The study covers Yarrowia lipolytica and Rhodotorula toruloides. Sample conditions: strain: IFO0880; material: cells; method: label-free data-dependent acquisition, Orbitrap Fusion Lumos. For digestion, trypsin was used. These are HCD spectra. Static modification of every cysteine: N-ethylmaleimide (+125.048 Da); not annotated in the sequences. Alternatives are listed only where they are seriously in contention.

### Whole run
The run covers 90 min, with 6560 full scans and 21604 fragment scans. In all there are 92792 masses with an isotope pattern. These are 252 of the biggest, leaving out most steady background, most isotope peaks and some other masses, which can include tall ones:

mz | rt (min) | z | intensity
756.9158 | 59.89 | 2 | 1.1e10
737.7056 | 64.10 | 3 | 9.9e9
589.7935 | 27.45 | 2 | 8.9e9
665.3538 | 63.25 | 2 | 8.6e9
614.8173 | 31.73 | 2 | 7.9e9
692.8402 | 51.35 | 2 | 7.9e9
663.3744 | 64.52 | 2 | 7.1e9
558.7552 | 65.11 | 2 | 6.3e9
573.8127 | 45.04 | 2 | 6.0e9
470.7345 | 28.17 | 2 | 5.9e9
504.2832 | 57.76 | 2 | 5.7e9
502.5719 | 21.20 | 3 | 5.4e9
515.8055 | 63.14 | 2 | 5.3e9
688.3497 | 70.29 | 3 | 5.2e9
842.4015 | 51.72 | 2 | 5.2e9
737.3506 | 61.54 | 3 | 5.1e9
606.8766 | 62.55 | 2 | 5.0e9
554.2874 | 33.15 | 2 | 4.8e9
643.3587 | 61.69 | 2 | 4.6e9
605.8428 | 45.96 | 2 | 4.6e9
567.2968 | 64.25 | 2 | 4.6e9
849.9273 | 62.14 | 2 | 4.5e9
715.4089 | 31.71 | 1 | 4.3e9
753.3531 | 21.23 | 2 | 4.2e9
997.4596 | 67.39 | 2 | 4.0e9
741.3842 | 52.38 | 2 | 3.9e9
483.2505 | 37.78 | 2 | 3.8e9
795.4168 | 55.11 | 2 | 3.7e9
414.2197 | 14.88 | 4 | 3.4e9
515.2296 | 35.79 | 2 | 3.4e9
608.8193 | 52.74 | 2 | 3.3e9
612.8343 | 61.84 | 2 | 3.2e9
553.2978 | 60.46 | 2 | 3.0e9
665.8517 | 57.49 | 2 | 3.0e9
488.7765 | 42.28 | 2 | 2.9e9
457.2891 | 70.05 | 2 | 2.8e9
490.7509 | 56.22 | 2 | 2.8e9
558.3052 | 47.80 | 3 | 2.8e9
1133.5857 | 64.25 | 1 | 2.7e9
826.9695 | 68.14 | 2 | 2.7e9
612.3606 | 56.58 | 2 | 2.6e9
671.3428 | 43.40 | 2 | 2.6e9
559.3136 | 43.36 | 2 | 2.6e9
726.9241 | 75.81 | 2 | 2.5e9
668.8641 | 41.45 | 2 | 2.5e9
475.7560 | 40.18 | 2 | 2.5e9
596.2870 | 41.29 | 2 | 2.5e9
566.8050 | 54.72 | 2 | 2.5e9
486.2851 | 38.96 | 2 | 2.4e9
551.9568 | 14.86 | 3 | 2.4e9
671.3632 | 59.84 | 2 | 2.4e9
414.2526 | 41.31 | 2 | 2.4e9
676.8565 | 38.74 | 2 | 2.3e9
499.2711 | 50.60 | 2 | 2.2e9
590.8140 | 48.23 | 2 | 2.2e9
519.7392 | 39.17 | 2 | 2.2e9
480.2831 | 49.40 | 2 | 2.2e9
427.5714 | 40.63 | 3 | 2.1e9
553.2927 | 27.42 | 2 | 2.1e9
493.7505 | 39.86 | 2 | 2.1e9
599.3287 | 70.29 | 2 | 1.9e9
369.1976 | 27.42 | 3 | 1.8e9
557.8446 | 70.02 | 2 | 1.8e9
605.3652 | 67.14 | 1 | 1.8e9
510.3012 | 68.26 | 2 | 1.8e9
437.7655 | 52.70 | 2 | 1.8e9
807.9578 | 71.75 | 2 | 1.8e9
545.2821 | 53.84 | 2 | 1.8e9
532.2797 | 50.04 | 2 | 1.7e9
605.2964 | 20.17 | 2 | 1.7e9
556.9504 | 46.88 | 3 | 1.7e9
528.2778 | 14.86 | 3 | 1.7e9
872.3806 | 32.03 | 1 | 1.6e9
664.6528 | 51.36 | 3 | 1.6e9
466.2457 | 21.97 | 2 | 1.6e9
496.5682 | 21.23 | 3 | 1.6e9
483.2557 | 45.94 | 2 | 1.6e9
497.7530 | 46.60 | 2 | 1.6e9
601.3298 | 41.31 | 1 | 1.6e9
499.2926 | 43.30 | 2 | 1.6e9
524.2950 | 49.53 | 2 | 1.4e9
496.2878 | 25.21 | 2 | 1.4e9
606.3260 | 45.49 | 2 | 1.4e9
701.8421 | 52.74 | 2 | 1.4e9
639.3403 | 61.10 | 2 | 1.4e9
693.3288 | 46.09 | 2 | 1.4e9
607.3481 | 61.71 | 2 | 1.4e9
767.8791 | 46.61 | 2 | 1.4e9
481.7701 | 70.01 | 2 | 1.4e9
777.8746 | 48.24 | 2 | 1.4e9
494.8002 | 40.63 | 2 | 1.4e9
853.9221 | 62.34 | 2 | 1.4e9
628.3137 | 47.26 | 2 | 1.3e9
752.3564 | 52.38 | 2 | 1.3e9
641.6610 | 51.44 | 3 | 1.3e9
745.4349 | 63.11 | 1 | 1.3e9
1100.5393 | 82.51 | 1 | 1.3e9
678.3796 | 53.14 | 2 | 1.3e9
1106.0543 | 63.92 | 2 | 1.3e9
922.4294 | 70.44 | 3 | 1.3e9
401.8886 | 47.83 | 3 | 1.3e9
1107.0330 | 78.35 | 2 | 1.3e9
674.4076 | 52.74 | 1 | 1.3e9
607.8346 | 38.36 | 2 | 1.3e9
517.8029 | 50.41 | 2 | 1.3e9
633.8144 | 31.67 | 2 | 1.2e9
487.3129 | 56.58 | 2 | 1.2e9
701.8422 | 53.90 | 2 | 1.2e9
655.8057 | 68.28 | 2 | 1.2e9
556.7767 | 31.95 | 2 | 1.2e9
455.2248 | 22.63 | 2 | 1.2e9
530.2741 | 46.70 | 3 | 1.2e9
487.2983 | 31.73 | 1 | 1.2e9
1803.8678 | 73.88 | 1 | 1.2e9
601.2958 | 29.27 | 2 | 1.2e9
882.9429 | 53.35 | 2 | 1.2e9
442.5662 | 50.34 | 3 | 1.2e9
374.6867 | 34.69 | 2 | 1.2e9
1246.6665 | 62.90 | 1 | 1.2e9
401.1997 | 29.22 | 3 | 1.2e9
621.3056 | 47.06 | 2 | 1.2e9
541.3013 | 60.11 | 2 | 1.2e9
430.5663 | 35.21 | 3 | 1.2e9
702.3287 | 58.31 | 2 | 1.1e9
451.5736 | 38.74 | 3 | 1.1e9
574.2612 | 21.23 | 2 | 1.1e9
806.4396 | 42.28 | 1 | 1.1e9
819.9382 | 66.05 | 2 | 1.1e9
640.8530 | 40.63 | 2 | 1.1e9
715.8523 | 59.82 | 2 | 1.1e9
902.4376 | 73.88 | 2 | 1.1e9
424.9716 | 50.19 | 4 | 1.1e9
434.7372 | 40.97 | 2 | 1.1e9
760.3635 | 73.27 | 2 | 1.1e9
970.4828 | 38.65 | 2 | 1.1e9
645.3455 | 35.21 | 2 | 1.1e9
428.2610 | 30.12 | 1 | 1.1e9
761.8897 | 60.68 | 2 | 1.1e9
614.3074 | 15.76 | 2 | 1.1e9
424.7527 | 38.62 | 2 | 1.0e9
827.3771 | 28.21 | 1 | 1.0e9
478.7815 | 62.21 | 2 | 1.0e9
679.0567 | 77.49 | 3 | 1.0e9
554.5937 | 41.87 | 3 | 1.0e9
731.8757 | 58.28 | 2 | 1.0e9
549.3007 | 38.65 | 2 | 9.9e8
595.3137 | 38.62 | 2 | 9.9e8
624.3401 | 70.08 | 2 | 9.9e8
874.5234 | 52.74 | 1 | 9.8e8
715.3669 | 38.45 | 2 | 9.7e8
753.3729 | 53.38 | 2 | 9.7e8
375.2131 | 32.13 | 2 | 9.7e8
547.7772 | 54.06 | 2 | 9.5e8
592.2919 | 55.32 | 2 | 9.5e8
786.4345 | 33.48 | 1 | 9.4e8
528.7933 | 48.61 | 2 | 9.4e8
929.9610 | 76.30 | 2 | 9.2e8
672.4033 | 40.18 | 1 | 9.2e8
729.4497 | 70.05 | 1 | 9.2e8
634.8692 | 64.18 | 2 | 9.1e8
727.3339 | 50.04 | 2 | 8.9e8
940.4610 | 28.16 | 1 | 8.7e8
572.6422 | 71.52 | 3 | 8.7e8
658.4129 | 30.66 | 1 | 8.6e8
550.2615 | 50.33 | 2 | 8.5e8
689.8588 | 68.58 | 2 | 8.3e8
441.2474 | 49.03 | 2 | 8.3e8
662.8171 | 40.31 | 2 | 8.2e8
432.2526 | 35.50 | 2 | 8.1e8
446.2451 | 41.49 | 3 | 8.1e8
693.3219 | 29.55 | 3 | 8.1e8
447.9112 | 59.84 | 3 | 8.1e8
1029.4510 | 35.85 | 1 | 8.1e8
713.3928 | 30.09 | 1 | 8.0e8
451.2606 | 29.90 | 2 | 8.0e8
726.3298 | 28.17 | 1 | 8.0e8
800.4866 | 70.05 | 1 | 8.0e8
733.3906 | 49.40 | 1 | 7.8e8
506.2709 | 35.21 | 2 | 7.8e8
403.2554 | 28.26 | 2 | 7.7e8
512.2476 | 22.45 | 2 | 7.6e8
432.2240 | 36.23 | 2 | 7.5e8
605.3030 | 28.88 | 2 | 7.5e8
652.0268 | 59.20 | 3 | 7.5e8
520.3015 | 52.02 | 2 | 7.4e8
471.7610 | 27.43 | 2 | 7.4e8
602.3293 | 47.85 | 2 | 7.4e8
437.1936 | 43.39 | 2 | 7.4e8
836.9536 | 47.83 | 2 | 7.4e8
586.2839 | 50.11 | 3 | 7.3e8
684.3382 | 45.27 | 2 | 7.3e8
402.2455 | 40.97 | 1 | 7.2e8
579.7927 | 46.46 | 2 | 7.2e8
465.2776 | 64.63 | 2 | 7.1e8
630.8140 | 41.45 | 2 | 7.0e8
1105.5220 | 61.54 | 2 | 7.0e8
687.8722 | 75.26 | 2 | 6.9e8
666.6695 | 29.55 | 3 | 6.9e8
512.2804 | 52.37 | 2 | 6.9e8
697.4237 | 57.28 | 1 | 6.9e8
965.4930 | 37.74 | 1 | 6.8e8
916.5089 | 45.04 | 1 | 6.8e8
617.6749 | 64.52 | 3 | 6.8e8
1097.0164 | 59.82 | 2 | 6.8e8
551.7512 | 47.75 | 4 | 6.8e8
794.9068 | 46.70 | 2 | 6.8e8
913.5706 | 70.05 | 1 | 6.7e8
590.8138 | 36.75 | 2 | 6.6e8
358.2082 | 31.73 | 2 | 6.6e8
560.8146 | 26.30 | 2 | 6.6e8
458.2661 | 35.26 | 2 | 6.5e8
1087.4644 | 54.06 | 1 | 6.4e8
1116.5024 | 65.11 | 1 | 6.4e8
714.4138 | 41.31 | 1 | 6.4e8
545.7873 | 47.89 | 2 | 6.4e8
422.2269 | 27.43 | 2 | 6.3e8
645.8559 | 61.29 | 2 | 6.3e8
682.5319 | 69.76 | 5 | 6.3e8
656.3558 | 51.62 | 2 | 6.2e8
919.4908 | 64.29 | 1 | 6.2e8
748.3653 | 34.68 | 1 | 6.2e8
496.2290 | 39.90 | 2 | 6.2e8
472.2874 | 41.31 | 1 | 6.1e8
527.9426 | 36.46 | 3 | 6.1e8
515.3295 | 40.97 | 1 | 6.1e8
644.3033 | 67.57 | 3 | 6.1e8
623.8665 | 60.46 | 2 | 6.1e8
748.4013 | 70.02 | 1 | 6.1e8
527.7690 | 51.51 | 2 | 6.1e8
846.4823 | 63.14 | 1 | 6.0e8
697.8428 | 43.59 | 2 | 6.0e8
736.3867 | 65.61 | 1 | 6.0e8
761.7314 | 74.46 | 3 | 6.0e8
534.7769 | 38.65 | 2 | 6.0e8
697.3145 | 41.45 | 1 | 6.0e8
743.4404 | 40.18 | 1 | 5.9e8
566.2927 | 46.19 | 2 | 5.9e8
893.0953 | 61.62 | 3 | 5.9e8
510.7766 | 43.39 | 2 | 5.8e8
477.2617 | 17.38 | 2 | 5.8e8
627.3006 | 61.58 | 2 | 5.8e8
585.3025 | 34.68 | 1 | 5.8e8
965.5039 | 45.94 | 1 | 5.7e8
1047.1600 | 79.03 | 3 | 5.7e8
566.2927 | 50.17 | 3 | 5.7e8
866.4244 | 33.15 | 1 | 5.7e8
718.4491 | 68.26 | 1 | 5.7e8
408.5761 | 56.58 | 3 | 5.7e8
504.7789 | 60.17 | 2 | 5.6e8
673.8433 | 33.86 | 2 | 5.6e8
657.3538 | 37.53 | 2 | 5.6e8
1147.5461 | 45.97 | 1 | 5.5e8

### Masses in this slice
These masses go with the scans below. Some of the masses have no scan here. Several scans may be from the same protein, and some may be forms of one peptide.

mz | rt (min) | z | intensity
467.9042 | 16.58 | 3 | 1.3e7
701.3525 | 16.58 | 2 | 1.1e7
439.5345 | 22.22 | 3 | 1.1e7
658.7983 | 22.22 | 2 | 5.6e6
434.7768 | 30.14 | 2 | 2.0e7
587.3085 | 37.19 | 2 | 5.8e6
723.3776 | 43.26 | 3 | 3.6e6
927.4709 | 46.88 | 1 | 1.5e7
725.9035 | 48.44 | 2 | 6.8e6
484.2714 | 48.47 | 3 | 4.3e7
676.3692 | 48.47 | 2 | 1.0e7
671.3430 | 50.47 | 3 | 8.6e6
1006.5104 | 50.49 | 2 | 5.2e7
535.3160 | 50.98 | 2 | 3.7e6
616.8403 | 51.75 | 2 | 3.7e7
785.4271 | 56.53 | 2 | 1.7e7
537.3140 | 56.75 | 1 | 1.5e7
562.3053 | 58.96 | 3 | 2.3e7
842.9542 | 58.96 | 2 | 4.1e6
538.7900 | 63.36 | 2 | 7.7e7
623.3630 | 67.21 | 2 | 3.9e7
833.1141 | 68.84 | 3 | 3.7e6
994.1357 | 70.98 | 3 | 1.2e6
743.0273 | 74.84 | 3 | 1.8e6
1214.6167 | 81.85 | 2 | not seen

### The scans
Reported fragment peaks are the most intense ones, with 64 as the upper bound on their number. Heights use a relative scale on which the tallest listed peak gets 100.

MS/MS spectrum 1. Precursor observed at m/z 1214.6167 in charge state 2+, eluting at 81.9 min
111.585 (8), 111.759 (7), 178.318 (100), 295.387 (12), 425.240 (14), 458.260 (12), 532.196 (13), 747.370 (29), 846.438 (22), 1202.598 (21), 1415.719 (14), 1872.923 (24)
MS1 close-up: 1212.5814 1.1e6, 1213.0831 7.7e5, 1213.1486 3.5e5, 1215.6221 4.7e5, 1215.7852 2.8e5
Call: DLTLLAQEEGGVDAAVVSGASNVGR
Reliability: possible
Protein: BY PROTMAP: gi|647402794|emb|CDR48995.1| RHTO0S22e00870g1_1 [Rhodosporidium toruloides] (FGENESH: predicted gene_15.176, A0A0K3CN26), if the peptide is right
Fragment matches:
b4-H2O: 425.240
y8: 747.370
y9: 846.438
y13: 1202.598
y16: 1415.719

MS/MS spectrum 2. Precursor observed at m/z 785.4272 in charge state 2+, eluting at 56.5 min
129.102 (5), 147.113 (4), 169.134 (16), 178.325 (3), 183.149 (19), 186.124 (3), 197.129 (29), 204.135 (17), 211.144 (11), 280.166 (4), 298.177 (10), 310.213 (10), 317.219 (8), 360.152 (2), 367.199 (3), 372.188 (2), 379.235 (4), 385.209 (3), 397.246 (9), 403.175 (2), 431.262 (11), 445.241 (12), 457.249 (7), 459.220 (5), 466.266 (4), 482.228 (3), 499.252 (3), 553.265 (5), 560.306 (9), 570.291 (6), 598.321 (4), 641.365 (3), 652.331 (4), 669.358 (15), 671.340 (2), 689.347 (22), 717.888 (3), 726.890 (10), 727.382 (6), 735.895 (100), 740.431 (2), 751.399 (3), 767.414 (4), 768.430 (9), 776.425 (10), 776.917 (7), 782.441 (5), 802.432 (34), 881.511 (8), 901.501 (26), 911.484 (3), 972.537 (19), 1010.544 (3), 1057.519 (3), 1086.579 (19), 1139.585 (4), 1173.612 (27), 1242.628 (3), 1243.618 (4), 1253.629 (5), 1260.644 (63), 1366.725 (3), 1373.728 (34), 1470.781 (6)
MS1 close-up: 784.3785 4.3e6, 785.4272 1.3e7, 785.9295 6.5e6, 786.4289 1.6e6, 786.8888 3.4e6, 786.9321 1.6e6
Call: VPLSSNAVIEENLGK
Reliability: confident
Protein: RHTO0S09e06502g1_1 (RHTO0S_09e06502g, A0A061BCB1)
Fragment matches:
y1-H2O: 129.102
y1: 147.113
a2: 169.134
internal PL-CO: 183.149
y2-H2O: 186.124
b2: 197.129
y2: 204.135
internal PL: 211.144
internal PLS-H2O: 280.166
internal PLS: 298.177
b3: 310.213
y3: 317.219
internal SSNA: 360.152
internal SNAV: 372.188
b4-H2O: 379.235
internal PLSS: 385.209
b4: 397.246
y4: 431.262
b5-H2O: 466.266
internal PLSSN: 499.252
y5: 560.306
internal PLSSNA: 570.291
b6: 598.321
a7: 641.365
b7-NH3: 652.331
b7: 669.358
y6-H2O: 671.340
y6: 689.347
y14-H2O 2+: 726.890
y14-NH3 2+: 727.382
y14 2+: 735.895
a8: 740.431
b8-NH3: 751.399
b8: 768.430
precursor-H2O 2+: 776.425
precursor-NH3 2+: 776.917
y7: 802.432
b9: 881.511
y8: 901.501
y9: 972.537
b10: 1010.544
y10: 1086.579
y11: 1173.612
y12-H2O: 1242.628
y12-NH3: 1243.618
b12: 1253.629
y12: 1260.644
b13: 1366.725
y13: 1373.728
y14: 1470.781

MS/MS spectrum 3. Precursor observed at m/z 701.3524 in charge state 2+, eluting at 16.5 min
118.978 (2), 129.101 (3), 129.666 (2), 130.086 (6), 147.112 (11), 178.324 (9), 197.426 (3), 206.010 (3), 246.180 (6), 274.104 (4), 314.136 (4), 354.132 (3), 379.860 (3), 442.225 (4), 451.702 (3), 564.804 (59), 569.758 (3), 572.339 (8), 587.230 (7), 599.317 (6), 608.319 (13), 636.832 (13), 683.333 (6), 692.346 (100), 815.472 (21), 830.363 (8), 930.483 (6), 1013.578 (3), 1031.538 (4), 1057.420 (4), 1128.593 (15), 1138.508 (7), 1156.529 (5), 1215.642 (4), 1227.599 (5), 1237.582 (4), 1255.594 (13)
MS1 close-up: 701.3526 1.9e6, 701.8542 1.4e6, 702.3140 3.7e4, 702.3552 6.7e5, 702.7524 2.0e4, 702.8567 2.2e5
Call: EGSPTDSRPGTAVK
Reliability: confident
Protein: BY PROTMAP: gi|342319977|gb|EGU11922.1| putative Telomere maintenance protein [Rhodotorula glutinis ATCC 204091] (FGENESH: predicted gene_9.99, A0A0K3CJQ7)
Fragment matches:
y1-H2O: 129.101
y1-NH3: 130.086
y1: 147.112
y2: 246.180
b3: 274.104
internal PTD: 314.136
y11 2+: 564.804
b12-H2O 2+: 569.758
y6: 572.339
b6: 587.230
y12-H2O 2+: 599.317
y12 2+: 608.319
y13 2+: 636.832
precursor-H2O 2+: 692.346
y8: 815.472
b8: 830.363
y9: 930.483
y10: 1031.538
y11: 1128.593
b12-H2O: 1138.508
b12: 1156.529
y12: 1215.642
a13: 1227.599
b13-H2O: 1237.582
b13: 1255.594

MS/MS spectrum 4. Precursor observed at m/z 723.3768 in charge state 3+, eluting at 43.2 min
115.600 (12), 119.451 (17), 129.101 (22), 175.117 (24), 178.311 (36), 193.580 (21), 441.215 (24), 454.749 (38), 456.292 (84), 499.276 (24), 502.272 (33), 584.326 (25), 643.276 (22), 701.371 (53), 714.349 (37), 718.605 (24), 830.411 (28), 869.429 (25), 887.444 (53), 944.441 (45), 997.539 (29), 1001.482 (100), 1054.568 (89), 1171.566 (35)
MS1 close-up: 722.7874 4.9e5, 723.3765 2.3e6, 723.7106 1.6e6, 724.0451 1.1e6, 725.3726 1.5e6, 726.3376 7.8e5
Call: RSLVPSAGSAAGLGGGEGAAGAAQR
Reliability: probable
Protein: BY PROTMAP: gi|342319977|gb|EGU11922.1| putative Telomere maintenance protein [Rhodotorula glutinis ATCC 204091] (FGENESH: predicted gene_9.99, A0A0K3CJQ7)
Fragment matches:
y1: 175.117
b10-H2O 2+: 454.749
b4: 456.292
b11 2+: 499.276
y5: 502.272
b13 2+: 584.326
y8: 701.371
y9: 830.411
y10-H2O: 869.429
y10: 887.444
y11: 944.441
b11: 997.539
y12: 1001.482
b12: 1054.568
y14: 1171.566

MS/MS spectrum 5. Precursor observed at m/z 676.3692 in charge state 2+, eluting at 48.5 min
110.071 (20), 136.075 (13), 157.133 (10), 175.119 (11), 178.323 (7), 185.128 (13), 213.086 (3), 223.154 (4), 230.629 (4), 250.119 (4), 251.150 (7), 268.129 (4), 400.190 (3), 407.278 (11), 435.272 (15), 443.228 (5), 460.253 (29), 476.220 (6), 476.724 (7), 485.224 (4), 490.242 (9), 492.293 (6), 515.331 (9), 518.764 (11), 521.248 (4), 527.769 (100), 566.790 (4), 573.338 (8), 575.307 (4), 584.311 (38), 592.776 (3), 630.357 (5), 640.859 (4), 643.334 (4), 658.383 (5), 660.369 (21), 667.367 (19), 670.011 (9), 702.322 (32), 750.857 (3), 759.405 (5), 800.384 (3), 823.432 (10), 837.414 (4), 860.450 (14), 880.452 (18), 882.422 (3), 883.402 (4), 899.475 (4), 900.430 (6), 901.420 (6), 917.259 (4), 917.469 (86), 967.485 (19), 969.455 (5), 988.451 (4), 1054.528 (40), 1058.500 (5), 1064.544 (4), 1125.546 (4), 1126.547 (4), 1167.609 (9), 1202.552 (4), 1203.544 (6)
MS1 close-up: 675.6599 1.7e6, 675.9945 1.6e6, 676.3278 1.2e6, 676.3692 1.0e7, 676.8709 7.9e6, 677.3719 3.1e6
Call: AIIHGTEDNLIR
Reliability: confident
Protein: Alpha/Beta hydrolase fold (FGENESH: predicted gene_15.133, A0A0K3CUN3)
Fragment matches:
imm H: 110.071
a2: 157.133
y1: 175.119
b2: 185.128
internal IH-CO: 223.154
internal IH: 251.150
a4: 407.278
b4: 435.272
b5: 492.293
y4: 515.331
y9-H2O 2+: 518.764
y9 2+: 527.769
y10-H2O 2+: 575.307
y10 2+: 584.311
y5: 630.357
y11 2+: 640.859
precursor-H2O 2+: 667.367
y6: 759.405
b8: 837.414
y7: 860.450
y8: 917.469
y9: 1054.528
b10: 1064.544
y10: 1167.609

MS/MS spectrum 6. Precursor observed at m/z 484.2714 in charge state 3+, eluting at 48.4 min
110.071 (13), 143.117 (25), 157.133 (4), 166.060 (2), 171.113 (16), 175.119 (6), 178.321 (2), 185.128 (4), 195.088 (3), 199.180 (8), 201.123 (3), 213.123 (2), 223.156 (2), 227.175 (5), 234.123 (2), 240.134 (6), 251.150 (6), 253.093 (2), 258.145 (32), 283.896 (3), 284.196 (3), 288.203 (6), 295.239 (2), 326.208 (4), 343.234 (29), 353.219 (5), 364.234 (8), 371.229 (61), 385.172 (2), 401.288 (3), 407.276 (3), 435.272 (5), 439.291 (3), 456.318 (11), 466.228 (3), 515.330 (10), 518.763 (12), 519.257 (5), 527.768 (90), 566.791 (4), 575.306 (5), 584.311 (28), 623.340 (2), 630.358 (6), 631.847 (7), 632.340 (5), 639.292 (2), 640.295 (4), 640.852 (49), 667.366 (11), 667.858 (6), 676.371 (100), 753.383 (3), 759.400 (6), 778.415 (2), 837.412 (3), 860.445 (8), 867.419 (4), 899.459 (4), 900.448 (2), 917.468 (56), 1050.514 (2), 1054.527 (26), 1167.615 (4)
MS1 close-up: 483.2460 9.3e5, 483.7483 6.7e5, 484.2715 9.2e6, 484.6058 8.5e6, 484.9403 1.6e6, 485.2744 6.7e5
Compared with scan 5, this peptide measures about 99.07 Da heavier. The two peak together, so the shorter may have broken off the longer in the ion source. The peaks in common include that scan's y6, y7, y8, y9, y9 2+, y10, y10 2+ and y11 2+. Moved by the same mass: that scan's b2 to 284.196 (b3 here).
Call: VAIIHGTEDNLIR
Reliability: confident
Protein: Alpha/Beta hydrolase fold (FGENESH: predicted gene_15.133, A0A0K3CUN3)
Fragment matches:
imm H: 110.071
a2: 143.117
internal AI-CO: 157.133
b2: 171.113
y1: 175.119
internal AI: 185.128
internal HG: 195.088
internal II-CO: 199.180
internal IH-CO: 223.156
internal II: 227.175
internal IH: 251.150
b3: 284.196
y2: 288.203
internal IIH: 364.234
y3: 401.288
internal AIIH: 435.272
y4: 515.330
y9-H2O 2+: 518.763
y9-NH3 2+: 519.257
y9 2+: 527.768
y10-H2O 2+: 575.306
y10 2+: 584.311
y5: 630.358
y11-H2O 2+: 631.847
y11-NH3 2+: 632.340
y11 2+: 640.852
y12-H2O 2+: 667.366
y12-NH3 2+: 667.858
y12 2+: 676.371
y6: 759.400
y7: 860.445
y8-H2O: 899.459
y8-NH3: 900.448
y8: 917.468
b10: 1050.514
y9: 1054.527
y10: 1167.615

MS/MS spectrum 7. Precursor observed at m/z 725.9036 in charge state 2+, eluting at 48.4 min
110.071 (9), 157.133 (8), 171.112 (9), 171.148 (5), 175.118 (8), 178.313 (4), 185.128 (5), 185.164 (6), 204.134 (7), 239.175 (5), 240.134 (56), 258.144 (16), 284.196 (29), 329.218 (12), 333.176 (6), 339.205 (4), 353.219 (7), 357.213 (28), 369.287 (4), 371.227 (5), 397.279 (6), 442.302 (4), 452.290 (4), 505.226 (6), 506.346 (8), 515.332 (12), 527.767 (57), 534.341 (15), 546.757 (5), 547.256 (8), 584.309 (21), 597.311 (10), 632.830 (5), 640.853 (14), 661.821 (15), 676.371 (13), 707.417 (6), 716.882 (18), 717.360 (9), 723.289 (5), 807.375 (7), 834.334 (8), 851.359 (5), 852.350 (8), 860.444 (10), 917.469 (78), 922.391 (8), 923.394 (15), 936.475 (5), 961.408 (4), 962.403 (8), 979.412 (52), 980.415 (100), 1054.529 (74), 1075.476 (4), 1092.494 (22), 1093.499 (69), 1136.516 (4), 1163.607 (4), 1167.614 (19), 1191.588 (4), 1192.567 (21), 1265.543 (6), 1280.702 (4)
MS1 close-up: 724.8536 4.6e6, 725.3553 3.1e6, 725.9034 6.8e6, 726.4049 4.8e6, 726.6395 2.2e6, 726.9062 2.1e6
Same neutral mass as scan 6, at another charge and at about the same time. Recurring here: scan 6's y7, y8, y9, y9 2+, y10, y10 2+, y11 2+ and y12 2+.
Call: VAIIHGTEDNLIR
Reliability: confident
Protein: Alpha/Beta hydrolase fold (FGENESH: predicted gene_15.133, A0A0K3CUN3)
Fragment matches:
imm H: 110.071
b2: 171.112
y1: 175.118
b3: 284.196
a4: 369.287
b4: 397.279
a5: 506.346
y4: 515.332
y9 2+: 527.767
b5: 534.341
y10 2+: 584.309
y11 2+: 640.853
y12 2+: 676.371
y7: 860.444
y8: 917.469
b9: 936.475
y9: 1054.529
b11: 1163.607
y10: 1167.614
y11: 1280.702

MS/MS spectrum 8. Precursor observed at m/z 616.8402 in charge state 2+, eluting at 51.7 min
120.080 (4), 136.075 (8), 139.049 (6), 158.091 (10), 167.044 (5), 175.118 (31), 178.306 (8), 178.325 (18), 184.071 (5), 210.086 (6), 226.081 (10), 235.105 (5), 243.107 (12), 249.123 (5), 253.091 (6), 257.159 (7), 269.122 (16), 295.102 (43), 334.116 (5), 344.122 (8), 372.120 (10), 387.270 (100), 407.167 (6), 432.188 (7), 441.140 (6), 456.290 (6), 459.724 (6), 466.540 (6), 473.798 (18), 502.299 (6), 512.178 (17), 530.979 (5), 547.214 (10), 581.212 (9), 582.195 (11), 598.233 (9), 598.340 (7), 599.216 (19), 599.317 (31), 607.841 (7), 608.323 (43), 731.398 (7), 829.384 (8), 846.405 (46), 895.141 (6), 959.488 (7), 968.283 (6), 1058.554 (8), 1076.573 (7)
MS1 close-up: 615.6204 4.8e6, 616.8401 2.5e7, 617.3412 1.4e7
Call: REAFINDLVR
Reliability: confident
Protein: RHTO0S09e06502g1_1 (RHTO0S_09e06502g, A0A061BCB1)
Fragment matches:
imm F: 120.080
y1-NH3: 158.091
y1: 175.118
y2-NH3: 257.159
b2-NH3: 269.122
y3: 387.270
y4: 502.299
y5-NH3: 599.317
precursor-H2O 2+: 607.841
precursor-NH3 2+: 608.323
b7-NH3: 829.384
b7: 846.405
b8: 959.488
b9: 1058.554
y9: 1076.573

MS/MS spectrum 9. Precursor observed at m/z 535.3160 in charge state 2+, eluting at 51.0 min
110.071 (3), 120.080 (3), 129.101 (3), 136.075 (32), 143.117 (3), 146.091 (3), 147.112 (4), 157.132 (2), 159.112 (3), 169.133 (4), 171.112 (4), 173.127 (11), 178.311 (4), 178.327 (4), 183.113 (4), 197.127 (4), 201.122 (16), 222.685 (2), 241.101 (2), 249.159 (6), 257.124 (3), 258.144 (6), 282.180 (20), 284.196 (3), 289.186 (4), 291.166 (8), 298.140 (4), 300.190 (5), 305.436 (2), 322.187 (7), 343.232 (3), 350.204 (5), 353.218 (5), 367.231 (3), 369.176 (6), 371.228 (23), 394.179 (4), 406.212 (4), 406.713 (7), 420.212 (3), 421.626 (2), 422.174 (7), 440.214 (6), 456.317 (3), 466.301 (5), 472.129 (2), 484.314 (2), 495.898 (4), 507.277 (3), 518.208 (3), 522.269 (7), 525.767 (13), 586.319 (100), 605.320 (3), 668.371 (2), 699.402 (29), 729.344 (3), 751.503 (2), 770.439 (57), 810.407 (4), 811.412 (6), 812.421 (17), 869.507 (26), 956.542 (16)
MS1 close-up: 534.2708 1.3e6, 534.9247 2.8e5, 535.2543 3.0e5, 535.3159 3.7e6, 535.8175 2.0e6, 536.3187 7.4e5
Call: LSVAIPAEAAK
Reliability: confident
Protein: SRF-type transcription factor RlmA (AAT19DRAFT_12203, A0A2T0AFK9)
Fragment matches:
y1-H2O: 129.101
internal VA-CO: 143.117
y1: 147.112
internal VA: 171.112
a2: 173.127
b2-H2O: 183.113
b2: 201.122
internal SVA: 258.144
b3-H2O: 282.180
internal VAI: 284.196
y3: 289.186
internal PAE: 298.140
b3: 300.190
a4: 343.232
y7 2+: 350.204
b4-H2O: 353.218
internal PAEA: 369.176
b4: 371.228
internal PAEAA: 440.214
a5: 456.317
b5-H2O: 466.301
b5: 484.314
y6: 586.319
y7: 699.402
y8: 770.439
y9: 869.507
y10: 956.542

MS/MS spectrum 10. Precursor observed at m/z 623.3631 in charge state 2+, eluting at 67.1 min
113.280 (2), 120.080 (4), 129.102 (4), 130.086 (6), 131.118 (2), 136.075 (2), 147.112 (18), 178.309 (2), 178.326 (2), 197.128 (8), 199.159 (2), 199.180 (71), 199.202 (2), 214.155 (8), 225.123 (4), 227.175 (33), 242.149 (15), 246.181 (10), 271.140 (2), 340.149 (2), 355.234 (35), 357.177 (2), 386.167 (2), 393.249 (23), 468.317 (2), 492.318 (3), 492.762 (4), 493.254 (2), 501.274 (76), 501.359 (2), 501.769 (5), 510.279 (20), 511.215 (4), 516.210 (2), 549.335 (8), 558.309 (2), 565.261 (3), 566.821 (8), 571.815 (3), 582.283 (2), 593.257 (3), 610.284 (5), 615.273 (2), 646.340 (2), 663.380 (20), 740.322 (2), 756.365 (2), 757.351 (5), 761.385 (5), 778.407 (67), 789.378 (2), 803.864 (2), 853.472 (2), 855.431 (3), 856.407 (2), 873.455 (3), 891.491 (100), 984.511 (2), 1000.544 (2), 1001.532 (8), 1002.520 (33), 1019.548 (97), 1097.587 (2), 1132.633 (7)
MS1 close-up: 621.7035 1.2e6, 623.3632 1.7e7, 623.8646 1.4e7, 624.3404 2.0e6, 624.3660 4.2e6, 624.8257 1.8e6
Call: LLQIN[Deamidated]NGVFVK
Reliability: probable
Protein: RHTO0S09e06502g1_1 (RHTO0S_09e06502g, A0A061BCB1)
Fragment matches:
imm F: 120.080
y1-H2O: 129.102
y1-NH3: 130.086
y1: 147.112
a2: 199.180
internal LQ-CO: 214.155
b2: 227.175
internal LQ: 242.149
y2: 246.181
internal NGV: 271.140
b3: 355.234
internal QIN[Deamidated]: 357.177
internal N[Deamidated]NGV: 386.167
y3: 393.249
b4: 468.317
y4: 492.318
y9-NH3 2+: 501.769
y9 2+: 510.279
y5: 549.335
y10-NH3 2+: 558.309
y10 2+: 566.821
y6: 663.380
y7-NH3: 761.385
y7: 778.407
b8: 853.472
y8: 891.491
b9: 1000.544
y9-NH3: 1002.520
y9: 1019.548
y10: 1132.633

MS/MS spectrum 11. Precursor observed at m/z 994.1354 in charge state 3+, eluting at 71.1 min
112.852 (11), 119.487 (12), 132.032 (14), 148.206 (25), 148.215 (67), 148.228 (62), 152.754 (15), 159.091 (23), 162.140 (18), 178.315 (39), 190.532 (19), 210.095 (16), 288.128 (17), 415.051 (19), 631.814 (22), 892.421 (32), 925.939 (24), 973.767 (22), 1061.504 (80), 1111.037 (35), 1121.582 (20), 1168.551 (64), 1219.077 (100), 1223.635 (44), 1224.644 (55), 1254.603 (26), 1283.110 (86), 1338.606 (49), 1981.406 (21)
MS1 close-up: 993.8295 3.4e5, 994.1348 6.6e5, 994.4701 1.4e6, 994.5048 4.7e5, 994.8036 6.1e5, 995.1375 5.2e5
Call: WTQGATDVTAVTGVSEDGLLMDSADRER
Reliability: probable
Protein: Kinetochore protein Sos7 coiled-coil domain-containing protein (AAT19DRAFT_13076, A0A2T0ADI6)
Fragment matches:
imm W: 159.091
y11 2+: 631.814
y17 2+: 925.939
y20 2+: 1061.504
y21 2+: 1111.037
y22 2+: 1168.551
y23 2+: 1219.077
y24 2+: 1254.603
y25 2+: 1283.110
y26-NH3 2+: 1338.606

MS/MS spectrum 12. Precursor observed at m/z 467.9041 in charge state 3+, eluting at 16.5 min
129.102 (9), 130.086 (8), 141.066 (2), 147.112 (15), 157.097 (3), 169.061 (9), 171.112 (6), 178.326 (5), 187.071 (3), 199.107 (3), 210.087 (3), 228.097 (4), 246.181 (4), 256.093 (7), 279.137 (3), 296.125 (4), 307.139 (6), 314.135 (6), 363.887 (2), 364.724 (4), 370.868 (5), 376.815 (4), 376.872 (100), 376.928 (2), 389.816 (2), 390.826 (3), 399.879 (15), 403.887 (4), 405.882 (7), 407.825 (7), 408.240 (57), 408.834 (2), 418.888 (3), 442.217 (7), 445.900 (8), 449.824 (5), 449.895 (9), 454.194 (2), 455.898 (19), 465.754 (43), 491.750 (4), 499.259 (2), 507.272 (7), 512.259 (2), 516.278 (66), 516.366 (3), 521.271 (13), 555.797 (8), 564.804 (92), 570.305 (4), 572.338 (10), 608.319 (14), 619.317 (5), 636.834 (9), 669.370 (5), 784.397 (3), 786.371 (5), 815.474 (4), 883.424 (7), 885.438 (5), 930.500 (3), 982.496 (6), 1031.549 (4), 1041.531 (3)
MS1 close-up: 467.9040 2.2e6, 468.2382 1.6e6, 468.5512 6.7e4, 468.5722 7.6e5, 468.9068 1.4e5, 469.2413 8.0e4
Same neutral mass as scan 3, at another charge and at about the same time. Shared peaks include that scan's y2, y6, y8, y9, y10, y11 2+, y12 2+ and y13 2+.
Call: EGSPTDSRPGTAVK
Reliability: confident
Protein: BY PROTMAP: gi|342319977|gb|EGU11922.1| putative Telomere maintenance protein [Rhodotorula glutinis ATCC 204091] (FGENESH: predicted gene_9.99, A0A0K3CJQ7)
Fragment matches:
y1-H2O: 129.102
y1-NH3: 130.086
y1: 147.112
b2-H2O: 169.061
internal AV: 171.112
b2: 187.071
internal PT: 199.107
y2: 246.181
b3-H2O: 256.093
internal PTD-H2O: 296.125
internal PTD: 314.135
y7 2+: 364.724
y11 3+: 376.872
y12 3+: 405.882
y8 2+: 408.240
b5-H2O: 454.194
y9 2+: 465.754
y10-H2O 2+: 507.272
y10 2+: 516.278
y11-H2O 2+: 555.797
y11 2+: 564.804
y6: 572.338
y12 2+: 608.319
y13 2+: 636.834
y8: 815.474
y9: 930.500
y10: 1031.549

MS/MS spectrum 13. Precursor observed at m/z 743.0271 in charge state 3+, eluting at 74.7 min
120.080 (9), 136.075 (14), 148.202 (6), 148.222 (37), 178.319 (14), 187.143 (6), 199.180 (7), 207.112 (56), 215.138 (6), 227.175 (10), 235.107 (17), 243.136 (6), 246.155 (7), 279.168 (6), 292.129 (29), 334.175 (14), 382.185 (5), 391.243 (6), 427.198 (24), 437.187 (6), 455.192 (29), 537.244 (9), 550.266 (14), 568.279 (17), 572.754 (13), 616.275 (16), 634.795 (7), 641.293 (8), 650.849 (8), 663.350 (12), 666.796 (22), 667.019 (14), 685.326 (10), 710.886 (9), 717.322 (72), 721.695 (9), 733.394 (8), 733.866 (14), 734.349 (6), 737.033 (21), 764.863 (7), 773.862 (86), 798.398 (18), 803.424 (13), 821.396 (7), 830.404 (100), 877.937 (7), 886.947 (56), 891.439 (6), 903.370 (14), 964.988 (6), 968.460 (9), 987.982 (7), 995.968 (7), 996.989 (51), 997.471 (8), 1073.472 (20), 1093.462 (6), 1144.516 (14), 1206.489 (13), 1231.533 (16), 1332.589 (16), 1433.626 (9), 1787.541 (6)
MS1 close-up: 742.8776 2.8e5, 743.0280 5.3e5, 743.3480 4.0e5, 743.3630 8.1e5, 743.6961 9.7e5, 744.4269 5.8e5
Call: SFGYIILTTSAGIM[Oxidation]DHEEAR
Reliability: confident
Protein: RHTO0S06e05842g1_1 (FGENESH: predicted gene_3.416, A0A061AX20)
Fragment matches:
imm F: 120.080
imm Y: 136.075
internal LT-CO: 187.143
internal II-CO: 199.180
a2: 207.112
internal LT: 215.138
internal II: 227.175
b2: 235.107
y2: 246.155
b3: 292.129
internal GYI: 334.175
a4: 427.198
b4-H2O: 437.187
b4: 455.192
y9 2+: 537.244
b5-H2O: 550.266
b5: 568.279
y10 2+: 572.754
y11 2+: 616.275
y12-CH4SO 2+: 634.795
y5: 641.293
b6-H2O: 663.350
y12 2+: 666.796
y13-CH4SO 2+: 685.326
y13 2+: 717.322
precursor-CH4SO 3+: 721.695
precursor-H2O 3+: 737.033
y14-H2O 2+: 764.863
y14 2+: 773.862
y15-H2O 2+: 821.396
y15 2+: 830.404
y16-H2O 2+: 877.937
y16 2+: 886.947
y7: 903.370
y18-CH4SO 2+: 964.988
y17 2+: 968.460
y18-H2O 2+: 987.982
y18 2+: 996.989
y9: 1073.472
y10: 1144.516
y11: 1231.533
y12: 1332.589
y13: 1433.626

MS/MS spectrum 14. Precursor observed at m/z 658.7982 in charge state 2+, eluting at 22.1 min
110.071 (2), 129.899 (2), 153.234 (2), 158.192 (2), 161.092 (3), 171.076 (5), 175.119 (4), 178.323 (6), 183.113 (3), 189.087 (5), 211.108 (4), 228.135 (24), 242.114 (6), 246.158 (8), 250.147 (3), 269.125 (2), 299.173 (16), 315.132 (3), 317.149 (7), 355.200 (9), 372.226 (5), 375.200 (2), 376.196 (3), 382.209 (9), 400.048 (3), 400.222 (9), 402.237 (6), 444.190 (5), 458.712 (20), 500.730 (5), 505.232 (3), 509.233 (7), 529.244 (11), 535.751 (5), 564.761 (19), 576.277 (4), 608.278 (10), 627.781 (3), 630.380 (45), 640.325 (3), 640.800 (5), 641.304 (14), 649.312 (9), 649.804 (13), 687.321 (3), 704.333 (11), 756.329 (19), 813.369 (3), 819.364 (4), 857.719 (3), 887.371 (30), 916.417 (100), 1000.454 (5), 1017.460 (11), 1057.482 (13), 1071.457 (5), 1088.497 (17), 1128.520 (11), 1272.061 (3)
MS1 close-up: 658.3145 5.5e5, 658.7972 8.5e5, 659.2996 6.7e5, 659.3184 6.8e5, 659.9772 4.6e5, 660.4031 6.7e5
Call: TSAGIMDHEEAR
Reliability: confident
Protein: RHTO0S06e05842g1_1 (FGENESH: predicted gene_3.416, A0A061AX20)
Fragment matches:
imm H: 110.071
a2: 161.092
b2-H2O: 171.076
y1: 175.119
b2: 189.087
b3-H2O: 242.114
y2: 246.158
b4: 317.149
y3: 375.200
y7 2+: 444.190
y8 2+: 500.730
y9 2+: 529.244
y10 2+: 564.761
y11 2+: 608.278
y5: 641.304
precursor-H2O 2+: 649.804
y6: 756.329
b8: 813.369
y7: 887.371
y8: 1000.454
y9: 1057.482
b10: 1071.457
y10: 1128.520

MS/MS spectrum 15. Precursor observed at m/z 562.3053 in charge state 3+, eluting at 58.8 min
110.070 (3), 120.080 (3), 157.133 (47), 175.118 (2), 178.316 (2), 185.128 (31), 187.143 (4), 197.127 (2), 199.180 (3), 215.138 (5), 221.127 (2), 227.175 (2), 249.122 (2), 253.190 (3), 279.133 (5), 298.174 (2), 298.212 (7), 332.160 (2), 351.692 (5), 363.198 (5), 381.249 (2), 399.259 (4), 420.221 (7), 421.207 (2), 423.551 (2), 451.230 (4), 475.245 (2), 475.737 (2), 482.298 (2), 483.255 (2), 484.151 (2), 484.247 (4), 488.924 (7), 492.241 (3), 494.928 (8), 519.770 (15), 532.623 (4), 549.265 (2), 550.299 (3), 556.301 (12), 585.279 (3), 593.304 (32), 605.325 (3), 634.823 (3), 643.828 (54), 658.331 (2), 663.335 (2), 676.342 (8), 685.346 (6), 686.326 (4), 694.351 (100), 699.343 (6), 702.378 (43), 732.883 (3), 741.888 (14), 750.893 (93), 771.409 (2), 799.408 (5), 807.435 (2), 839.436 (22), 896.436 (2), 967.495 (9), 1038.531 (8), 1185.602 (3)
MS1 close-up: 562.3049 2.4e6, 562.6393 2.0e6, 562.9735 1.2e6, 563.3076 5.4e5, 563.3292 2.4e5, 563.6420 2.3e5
Call: ALLTTFAQHPLESTR
Reliability: confident
Protein: Kinetochore protein Sos7 coiled-coil domain-containing protein (AAT19DRAFT_13076, A0A2T0ADI6)
Fragment matches:
imm H: 110.070
imm F: 120.080
a2: 157.133
y1: 175.118
b2: 185.128
internal LT-CO: 187.143
internal LT-H2O: 197.127
internal LL-CO: 199.180
internal LT: 215.138
internal TF-CO: 221.127
internal LL: 227.175
internal TF: 249.122
b3: 298.212
y6 2+: 351.692
y3: 363.198
b4-H2O: 381.249
b4: 399.259
y7 2+: 420.221
internal TTFA: 421.207
y8-H2O 2+: 475.245
y8-NH3 2+: 475.737
b5-H2O: 482.298
y8 2+: 484.247
y4: 492.241
y9 2+: 519.770
precursor-H2O 3+: 556.301
y10 2+: 593.304
y5: 605.325
y11-H2O 2+: 634.823
y11 2+: 643.828
y6-NH3: 685.346
y12 2+: 694.351
y6: 702.378
y13-H2O 2+: 741.888
y13 2+: 750.893
y14 2+: 807.435
y7: 839.436
y8: 967.495
y9: 1038.531
y10: 1185.602

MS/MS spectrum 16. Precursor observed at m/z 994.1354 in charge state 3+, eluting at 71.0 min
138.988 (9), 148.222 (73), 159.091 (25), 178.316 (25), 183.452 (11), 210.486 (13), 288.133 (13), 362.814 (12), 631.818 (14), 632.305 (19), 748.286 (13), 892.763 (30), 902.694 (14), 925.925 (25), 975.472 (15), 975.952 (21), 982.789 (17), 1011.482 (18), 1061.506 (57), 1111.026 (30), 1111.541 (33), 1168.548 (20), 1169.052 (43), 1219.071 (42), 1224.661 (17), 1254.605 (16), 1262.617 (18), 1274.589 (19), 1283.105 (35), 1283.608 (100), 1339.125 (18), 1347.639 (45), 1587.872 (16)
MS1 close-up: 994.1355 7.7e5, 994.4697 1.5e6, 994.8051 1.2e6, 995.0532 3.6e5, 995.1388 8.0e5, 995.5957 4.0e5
Same precursor as scan 11 and at about the same time. Shared peaks include that scan's y11 2+, y17 2+, y20 2+, y21 2+, y22 2+, y23 2+, y24 2+ and y25 2+.
Call: WTQGATDVTAVTGVSEDGLLMDSADRER
Reliability: probable
Protein: Kinetochore protein Sos7 coiled-coil domain-containing protein (AAT19DRAFT_13076, A0A2T0ADI6)
Fragment matches:
imm W: 159.091
b2: 288.133
y11 2+: 631.818
y17 2+: 925.925
y18 2+: 975.472
y20 2+: 1061.506
y21 2+: 1111.026
y22 2+: 1168.548
y22 2+ 13C: 1169.052
y23 2+: 1219.071
y24 2+: 1254.605
y11: 1262.617
y25-NH3 2+: 1274.589
y25 2+: 1283.105
y25 2+ 13C: 1283.608
b26 2+: 1339.125

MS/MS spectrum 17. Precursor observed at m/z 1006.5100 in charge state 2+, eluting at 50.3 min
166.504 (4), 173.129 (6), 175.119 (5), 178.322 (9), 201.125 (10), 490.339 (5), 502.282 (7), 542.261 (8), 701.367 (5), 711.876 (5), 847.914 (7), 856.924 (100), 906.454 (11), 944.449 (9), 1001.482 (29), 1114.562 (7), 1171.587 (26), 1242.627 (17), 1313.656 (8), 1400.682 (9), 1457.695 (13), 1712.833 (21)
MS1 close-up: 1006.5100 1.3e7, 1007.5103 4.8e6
Relative to scan 4, this peptide measures about 156.10 Da lighter. The peaks in common include that scan's y1, y5, y8, y11, y12 and y14.
Call: SLVPSAGSAAGLGGGEGAAGAAQR
Reliability: confident
Protein: BY PROTMAP: gi|342319977|gb|EGU11922.1| putative Telomere maintenance protein [Rhodotorula glutinis ATCC 204091] (FGENESH: predicted gene_9.99, A0A0K3CJQ7)
Fragment matches:
a2: 173.129
y1: 175.119
b2: 201.125
y5: 502.282
y8: 701.367
y21-H2O 2+: 847.914
y21 2+: 856.924
y22 2+: 906.454
y11: 944.449
y12: 1001.482
y13: 1114.562
y14: 1171.587
y15: 1242.627
y16: 1313.656
y17: 1400.682
y18: 1457.695
y21: 1712.833

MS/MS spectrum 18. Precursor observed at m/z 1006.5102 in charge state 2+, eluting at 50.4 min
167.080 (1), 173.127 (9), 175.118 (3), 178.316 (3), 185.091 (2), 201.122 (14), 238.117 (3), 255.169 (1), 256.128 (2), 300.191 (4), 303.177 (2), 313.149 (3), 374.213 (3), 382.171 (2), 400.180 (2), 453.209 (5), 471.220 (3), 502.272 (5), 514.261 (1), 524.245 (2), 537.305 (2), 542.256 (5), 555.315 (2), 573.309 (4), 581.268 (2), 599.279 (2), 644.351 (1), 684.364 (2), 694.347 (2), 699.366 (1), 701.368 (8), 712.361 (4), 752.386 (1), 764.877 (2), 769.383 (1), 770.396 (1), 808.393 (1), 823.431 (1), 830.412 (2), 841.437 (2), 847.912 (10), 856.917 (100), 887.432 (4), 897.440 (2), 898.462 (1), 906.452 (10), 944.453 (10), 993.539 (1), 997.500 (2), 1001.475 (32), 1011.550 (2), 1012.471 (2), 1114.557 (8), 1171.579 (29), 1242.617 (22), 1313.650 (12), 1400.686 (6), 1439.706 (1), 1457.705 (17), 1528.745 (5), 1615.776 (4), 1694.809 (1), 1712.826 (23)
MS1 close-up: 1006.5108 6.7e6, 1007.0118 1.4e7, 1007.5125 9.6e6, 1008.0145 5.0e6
Same precursor as scan 17 and at about the same time. Recurring here: that scan's y14, y15, y16, y17, y18, y21, y21 2+ and y22 2+.
Call: SLVPSAGSAAGLGGGEGAAGAAQR
Reliability: confident
Protein: BY PROTMAP: gi|342319977|gb|EGU11922.1| putative Telomere maintenance protein [Rhodotorula glutinis ATCC 204091] (FGENESH: predicted gene_9.99, A0A0K3CJQ7)
Fragment matches:
internal PS-H2O: 167.080
a2: 173.127
y1: 175.118
internal PS: 185.091
b2: 201.122
internal PSA-H2O: 238.117
internal PSA: 256.128
b3: 300.191
y2: 303.177
internal PSAG: 313.149
y3: 374.213
internal PSAGS: 400.180
internal PSAGSA: 471.220
y5: 502.272
b6-H2O: 537.305
b6: 555.315
y6: 573.309
y7: 644.351
b8: 699.366
y8: 701.368
b9-H2O: 752.386
y19 2+: 764.877
y20 2+: 808.393
b10-H2O: 823.431
y9: 830.412
b10: 841.437
y21-H2O 2+: 847.912
y21 2+: 856.917
y10: 887.432
y22-H2O 2+: 897.440
b11: 898.462
y22 2+: 906.452
y11: 944.453
b12-H2O: 993.539
precursor-H2O 2+: 997.500
y12: 1001.475
b12: 1011.550
y13: 1114.557
y14: 1171.579
y15: 1242.617
y16: 1313.650
y17: 1400.686
b18: 1439.706
y18: 1457.705
y19: 1528.745
y20: 1615.776
y21-H2O: 1694.809
y21: 1712.826

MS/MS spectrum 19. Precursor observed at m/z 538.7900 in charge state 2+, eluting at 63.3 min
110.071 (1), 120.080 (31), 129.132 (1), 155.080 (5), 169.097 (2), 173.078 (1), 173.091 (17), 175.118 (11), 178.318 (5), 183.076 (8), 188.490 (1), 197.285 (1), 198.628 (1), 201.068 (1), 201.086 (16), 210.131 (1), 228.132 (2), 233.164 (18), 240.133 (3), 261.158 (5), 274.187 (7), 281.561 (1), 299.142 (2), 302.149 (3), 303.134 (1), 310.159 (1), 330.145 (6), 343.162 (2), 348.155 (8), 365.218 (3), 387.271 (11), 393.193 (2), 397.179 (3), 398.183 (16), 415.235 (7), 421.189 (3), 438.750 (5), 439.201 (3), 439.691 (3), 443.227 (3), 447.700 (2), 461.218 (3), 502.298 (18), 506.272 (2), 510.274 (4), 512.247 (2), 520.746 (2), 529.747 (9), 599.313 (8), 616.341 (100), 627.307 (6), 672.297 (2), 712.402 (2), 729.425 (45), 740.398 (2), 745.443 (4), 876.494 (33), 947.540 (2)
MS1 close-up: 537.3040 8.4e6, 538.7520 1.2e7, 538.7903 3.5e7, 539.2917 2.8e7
Relative to scan 8, the neutral mass is about 156.10 Da lighter. Recurring here: that scan's y1, y3 and y4.
Call: EAFINDLVR
Reliability: confident
Protein: RHTO0S09e06502g1_1 (RHTO0S_09e06502g, A0A061BCB1)
Fragment matches:
imm F: 120.080
a2: 173.091
y1: 175.118
b2-H2O: 183.076
b2: 201.086
internal IN: 228.132
internal FI-CO: 233.164
internal FI: 261.158
y2: 274.187
b3-H2O: 330.145
internal IND: 343.162
b3: 348.155
y6 2+: 365.218
y3: 387.271
y7 2+: 438.750
b4-H2O: 443.227
y4: 502.298
y5-NH3: 599.313
y5: 616.341
b6-H2O: 672.297
y6-NH3: 712.402
y6: 729.425
y7: 876.494

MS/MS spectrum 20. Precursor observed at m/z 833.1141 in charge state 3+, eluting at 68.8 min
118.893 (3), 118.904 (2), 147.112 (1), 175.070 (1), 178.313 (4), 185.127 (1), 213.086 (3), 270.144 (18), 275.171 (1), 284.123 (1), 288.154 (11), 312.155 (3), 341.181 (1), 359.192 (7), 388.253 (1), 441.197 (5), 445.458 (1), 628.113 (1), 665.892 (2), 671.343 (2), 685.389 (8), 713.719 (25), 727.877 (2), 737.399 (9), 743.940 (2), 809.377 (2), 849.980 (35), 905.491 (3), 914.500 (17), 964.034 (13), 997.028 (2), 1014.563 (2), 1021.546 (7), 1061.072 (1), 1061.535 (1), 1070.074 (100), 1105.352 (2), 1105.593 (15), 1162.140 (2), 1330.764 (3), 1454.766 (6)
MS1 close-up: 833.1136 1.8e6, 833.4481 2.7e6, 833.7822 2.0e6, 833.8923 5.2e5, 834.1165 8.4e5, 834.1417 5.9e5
Call: SSIAPDVEPDRPPPQLLPAELQK
Reliability: confident
Protein: START domain-containing protein (AAT19DRAFT_12206, A0A2T0AFL1)
Fragment matches:
y1: 147.112
b2: 175.070
internal IA: 185.127
internal PD: 213.086
b3-H2O: 270.144
y2: 275.171
internal APD: 284.123
b3: 288.154
internal PDV: 312.155
b4-H2O: 341.181
b4: 359.192
y3: 388.253
internal PDVE: 441.197
y12 2+: 665.892
y6: 685.389
y20 3+: 737.399
y13 2+: 743.940
y15 2+: 849.980
y16-H2O 2+: 905.491
y16 2+: 914.500
y17 2+: 964.034
y18 2+: 1021.546
y19-H2O 2+: 1061.072
y19 2+: 1070.074
y20 2+: 1105.593
y21 2+: 1162.140
y12: 1330.764

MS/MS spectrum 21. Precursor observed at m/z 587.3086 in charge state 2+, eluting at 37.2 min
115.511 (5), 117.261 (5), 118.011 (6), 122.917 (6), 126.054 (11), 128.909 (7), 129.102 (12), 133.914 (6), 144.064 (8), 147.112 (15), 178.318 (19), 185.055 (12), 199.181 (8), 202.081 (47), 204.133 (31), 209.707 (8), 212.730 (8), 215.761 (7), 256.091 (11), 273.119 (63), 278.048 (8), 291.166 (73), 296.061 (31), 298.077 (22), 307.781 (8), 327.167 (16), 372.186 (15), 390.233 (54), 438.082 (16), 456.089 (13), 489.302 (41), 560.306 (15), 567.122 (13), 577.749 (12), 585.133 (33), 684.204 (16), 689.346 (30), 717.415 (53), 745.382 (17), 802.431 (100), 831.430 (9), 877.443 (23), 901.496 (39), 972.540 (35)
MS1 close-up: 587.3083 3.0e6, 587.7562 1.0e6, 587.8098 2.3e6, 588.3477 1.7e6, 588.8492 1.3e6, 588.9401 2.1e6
Against scan 2, the neutral mass is about 396.24 Da lighter. Shared peaks include that scan's y1, y2, y5, y6, y7, y8 and y9. Moved by the same mass: scan 2's b6 to 202.081 (b2 here), b7 to 273.119 (b3 here), b8 to 372.186 (b4 here).
Call: SNAVIEENLGK
Reliability: confident
Protein: RHTO0S09e06502g1_1 (RHTO0S_09e06502g, A0A061BCB1)
Fragment matches:
y1-H2O: 129.102
y1: 147.112
b2-NH3: 185.055
b2: 202.081
y2: 204.133
b3-NH3: 256.091
b3: 273.119
b4: 372.186
y5: 560.306
y6: 689.346
y7: 802.431
y8: 901.496
y9: 972.540

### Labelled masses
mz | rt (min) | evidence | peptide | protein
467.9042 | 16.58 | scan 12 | EGSPTDSRPGTAVK | BY PROTMAP: gi|342319977|gb|EGU11922.1| putative Telomere maintenance protein [Rhodotorula glutinis ATCC 204091] (A0A0K3CJQ7)
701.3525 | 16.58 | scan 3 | EGSPTDSRPGTAVK | BY PROTMAP: gi|342319977|gb|EGU11922.1| putative Telomere maintenance protein [Rhodotorula glutinis ATCC 204091] (A0A0K3CJQ7)
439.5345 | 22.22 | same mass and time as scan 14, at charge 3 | TSAGIMDHEEAR | RHTO0S06e05842g1_1 (A0A061AX20)
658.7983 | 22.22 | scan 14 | TSAGIMDHEEAR | RHTO0S06e05842g1_1 (A0A061AX20)
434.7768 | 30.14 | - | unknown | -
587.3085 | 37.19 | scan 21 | SNAVIEENLGK | RHTO0S09e06502g1_1 (A0A061BCB1)
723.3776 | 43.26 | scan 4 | RSLVPSAGSAAGLGGGEGAAGAAQR | BY PROTMAP: gi|342319977|gb|EGU11922.1| putative Telomere maintenance protein [Rhodotorula glutinis ATCC 204091] (A0A0K3CJQ7)
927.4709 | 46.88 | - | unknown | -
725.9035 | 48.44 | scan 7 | VAIIHGTEDNLIR | Alpha/Beta hydrolase fold (A0A0K3CUN3)
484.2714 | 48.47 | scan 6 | VAIIHGTEDNLIR | Alpha/Beta hydrolase fold (A0A0K3CUN3)
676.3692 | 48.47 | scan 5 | AIIHGTEDNLIR | Alpha/Beta hydrolase fold (A0A0K3CUN3)
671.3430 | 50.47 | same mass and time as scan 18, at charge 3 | SLVPSAGSAAGLGGGEGAAGAAQR | BY PROTMAP: gi|342319977|gb|EGU11922.1| putative Telomere maintenance protein [Rhodotorula glutinis ATCC 204091] (A0A0K3CJQ7)
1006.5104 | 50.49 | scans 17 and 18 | SLVPSAGSAAGLGGGEGAAGAAQR | BY PROTMAP: gi|342319977|gb|EGU11922.1| putative Telomere maintenance protein [Rhodotorula glutinis ATCC 204091] (A0A0K3CJQ7)
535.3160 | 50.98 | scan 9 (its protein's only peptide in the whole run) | LSVAIPAEAAK | SRF-type transcription factor RlmA (A0A2T0AFK9) (rests on one peptide)
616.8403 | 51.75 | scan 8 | REAFINDLVR | RHTO0S09e06502g1_1 (A0A061BCB1)
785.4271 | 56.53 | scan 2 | VPLSSNAVIEENLGK | RHTO0S09e06502g1_1 (A0A061BCB1)
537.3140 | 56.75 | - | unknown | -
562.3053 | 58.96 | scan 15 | ALLTTFAQHPLESTR | Kinetochore protein Sos7 coiled-coil domain-containing protein (A0A2T0ADI6)
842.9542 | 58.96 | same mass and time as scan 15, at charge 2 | ALLTTFAQHPLESTR | Kinetochore protein Sos7 coiled-coil domain-containing protein (A0A2T0ADI6)
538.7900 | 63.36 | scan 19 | EAFINDLVR | RHTO0S09e06502g1_1 (A0A061BCB1)
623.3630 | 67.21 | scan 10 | LLQIN[Deamidated]NGVFVK | RHTO0S09e06502g1_1 (A0A061BCB1)
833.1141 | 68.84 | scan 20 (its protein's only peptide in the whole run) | SSIAPDVEPDRPPPQLLPAELQK | START domain-containing protein (A0A2T0AFL1) (rests on one peptide)
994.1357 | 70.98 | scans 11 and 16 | WTQGATDVTAVTGVSEDGLLMDSADRER | Kinetochore protein Sos7 coiled-coil domain-containing protein (A0A2T0ADI6)
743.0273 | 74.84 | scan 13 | SFGYIILTTSAGIM[Oxidation]DHEEAR | RHTO0S06e05842g1_1 (A0A061AX20)
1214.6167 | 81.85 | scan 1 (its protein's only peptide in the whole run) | DLTLLAQEEGGVDAAVVSGASNVGR (uncertain) | BY PROTMAP: gi|647402794|emb|CDR48995.1| RHTO0S22e00870g1_1 [Rhodosporidium toruloides] (A0A0K3CN26), if the peptide is right (rests on one peptide)

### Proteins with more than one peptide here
- Scans 2, 8, 10, 19 and 21: 5 peptides of RHTO0S09e06502g1_1 (RHTO0S_09e06502g, A0A061BCB1). These scans cover residues 108-118, 161-175 and 231-240 of its 243 residues.
- Scans 3, 4, 12, 17 and 18: 3 peptides of BY PROTMAP: gi|342319977|gb|EGU11922.1| putative Telomere maintenance protein [Rhodotorula glutinis ATCC 204091] (FGENESH: predicted gene_9.99, A0A0K3CJQ7). These scans cover residues 592-605 and 965-989 of its 1050 residues.
- Scans 5, 6 and 7: 2 peptides of Alpha/Beta hydrolase fold (FGENESH: predicted gene_15.133, A0A0K3CUN3). These scans cover residues 276-288 of its 336 residues.
- Scans 11, 15 and 16: 2 peptides of Kinetochore protein Sos7 coiled-coil domain-containing protein (AAT19DRAFT_13076, A0A2T0ADI6). These scans cover residues 84-98 and 124-151 of its 442 residues.
- Scans 13 and 14: 2 peptides of RHTO0S06e05842g1_1 (FGENESH: predicted gene_3.416, A0A061AX20). These scans cover residues 97-116 of its 129 residues.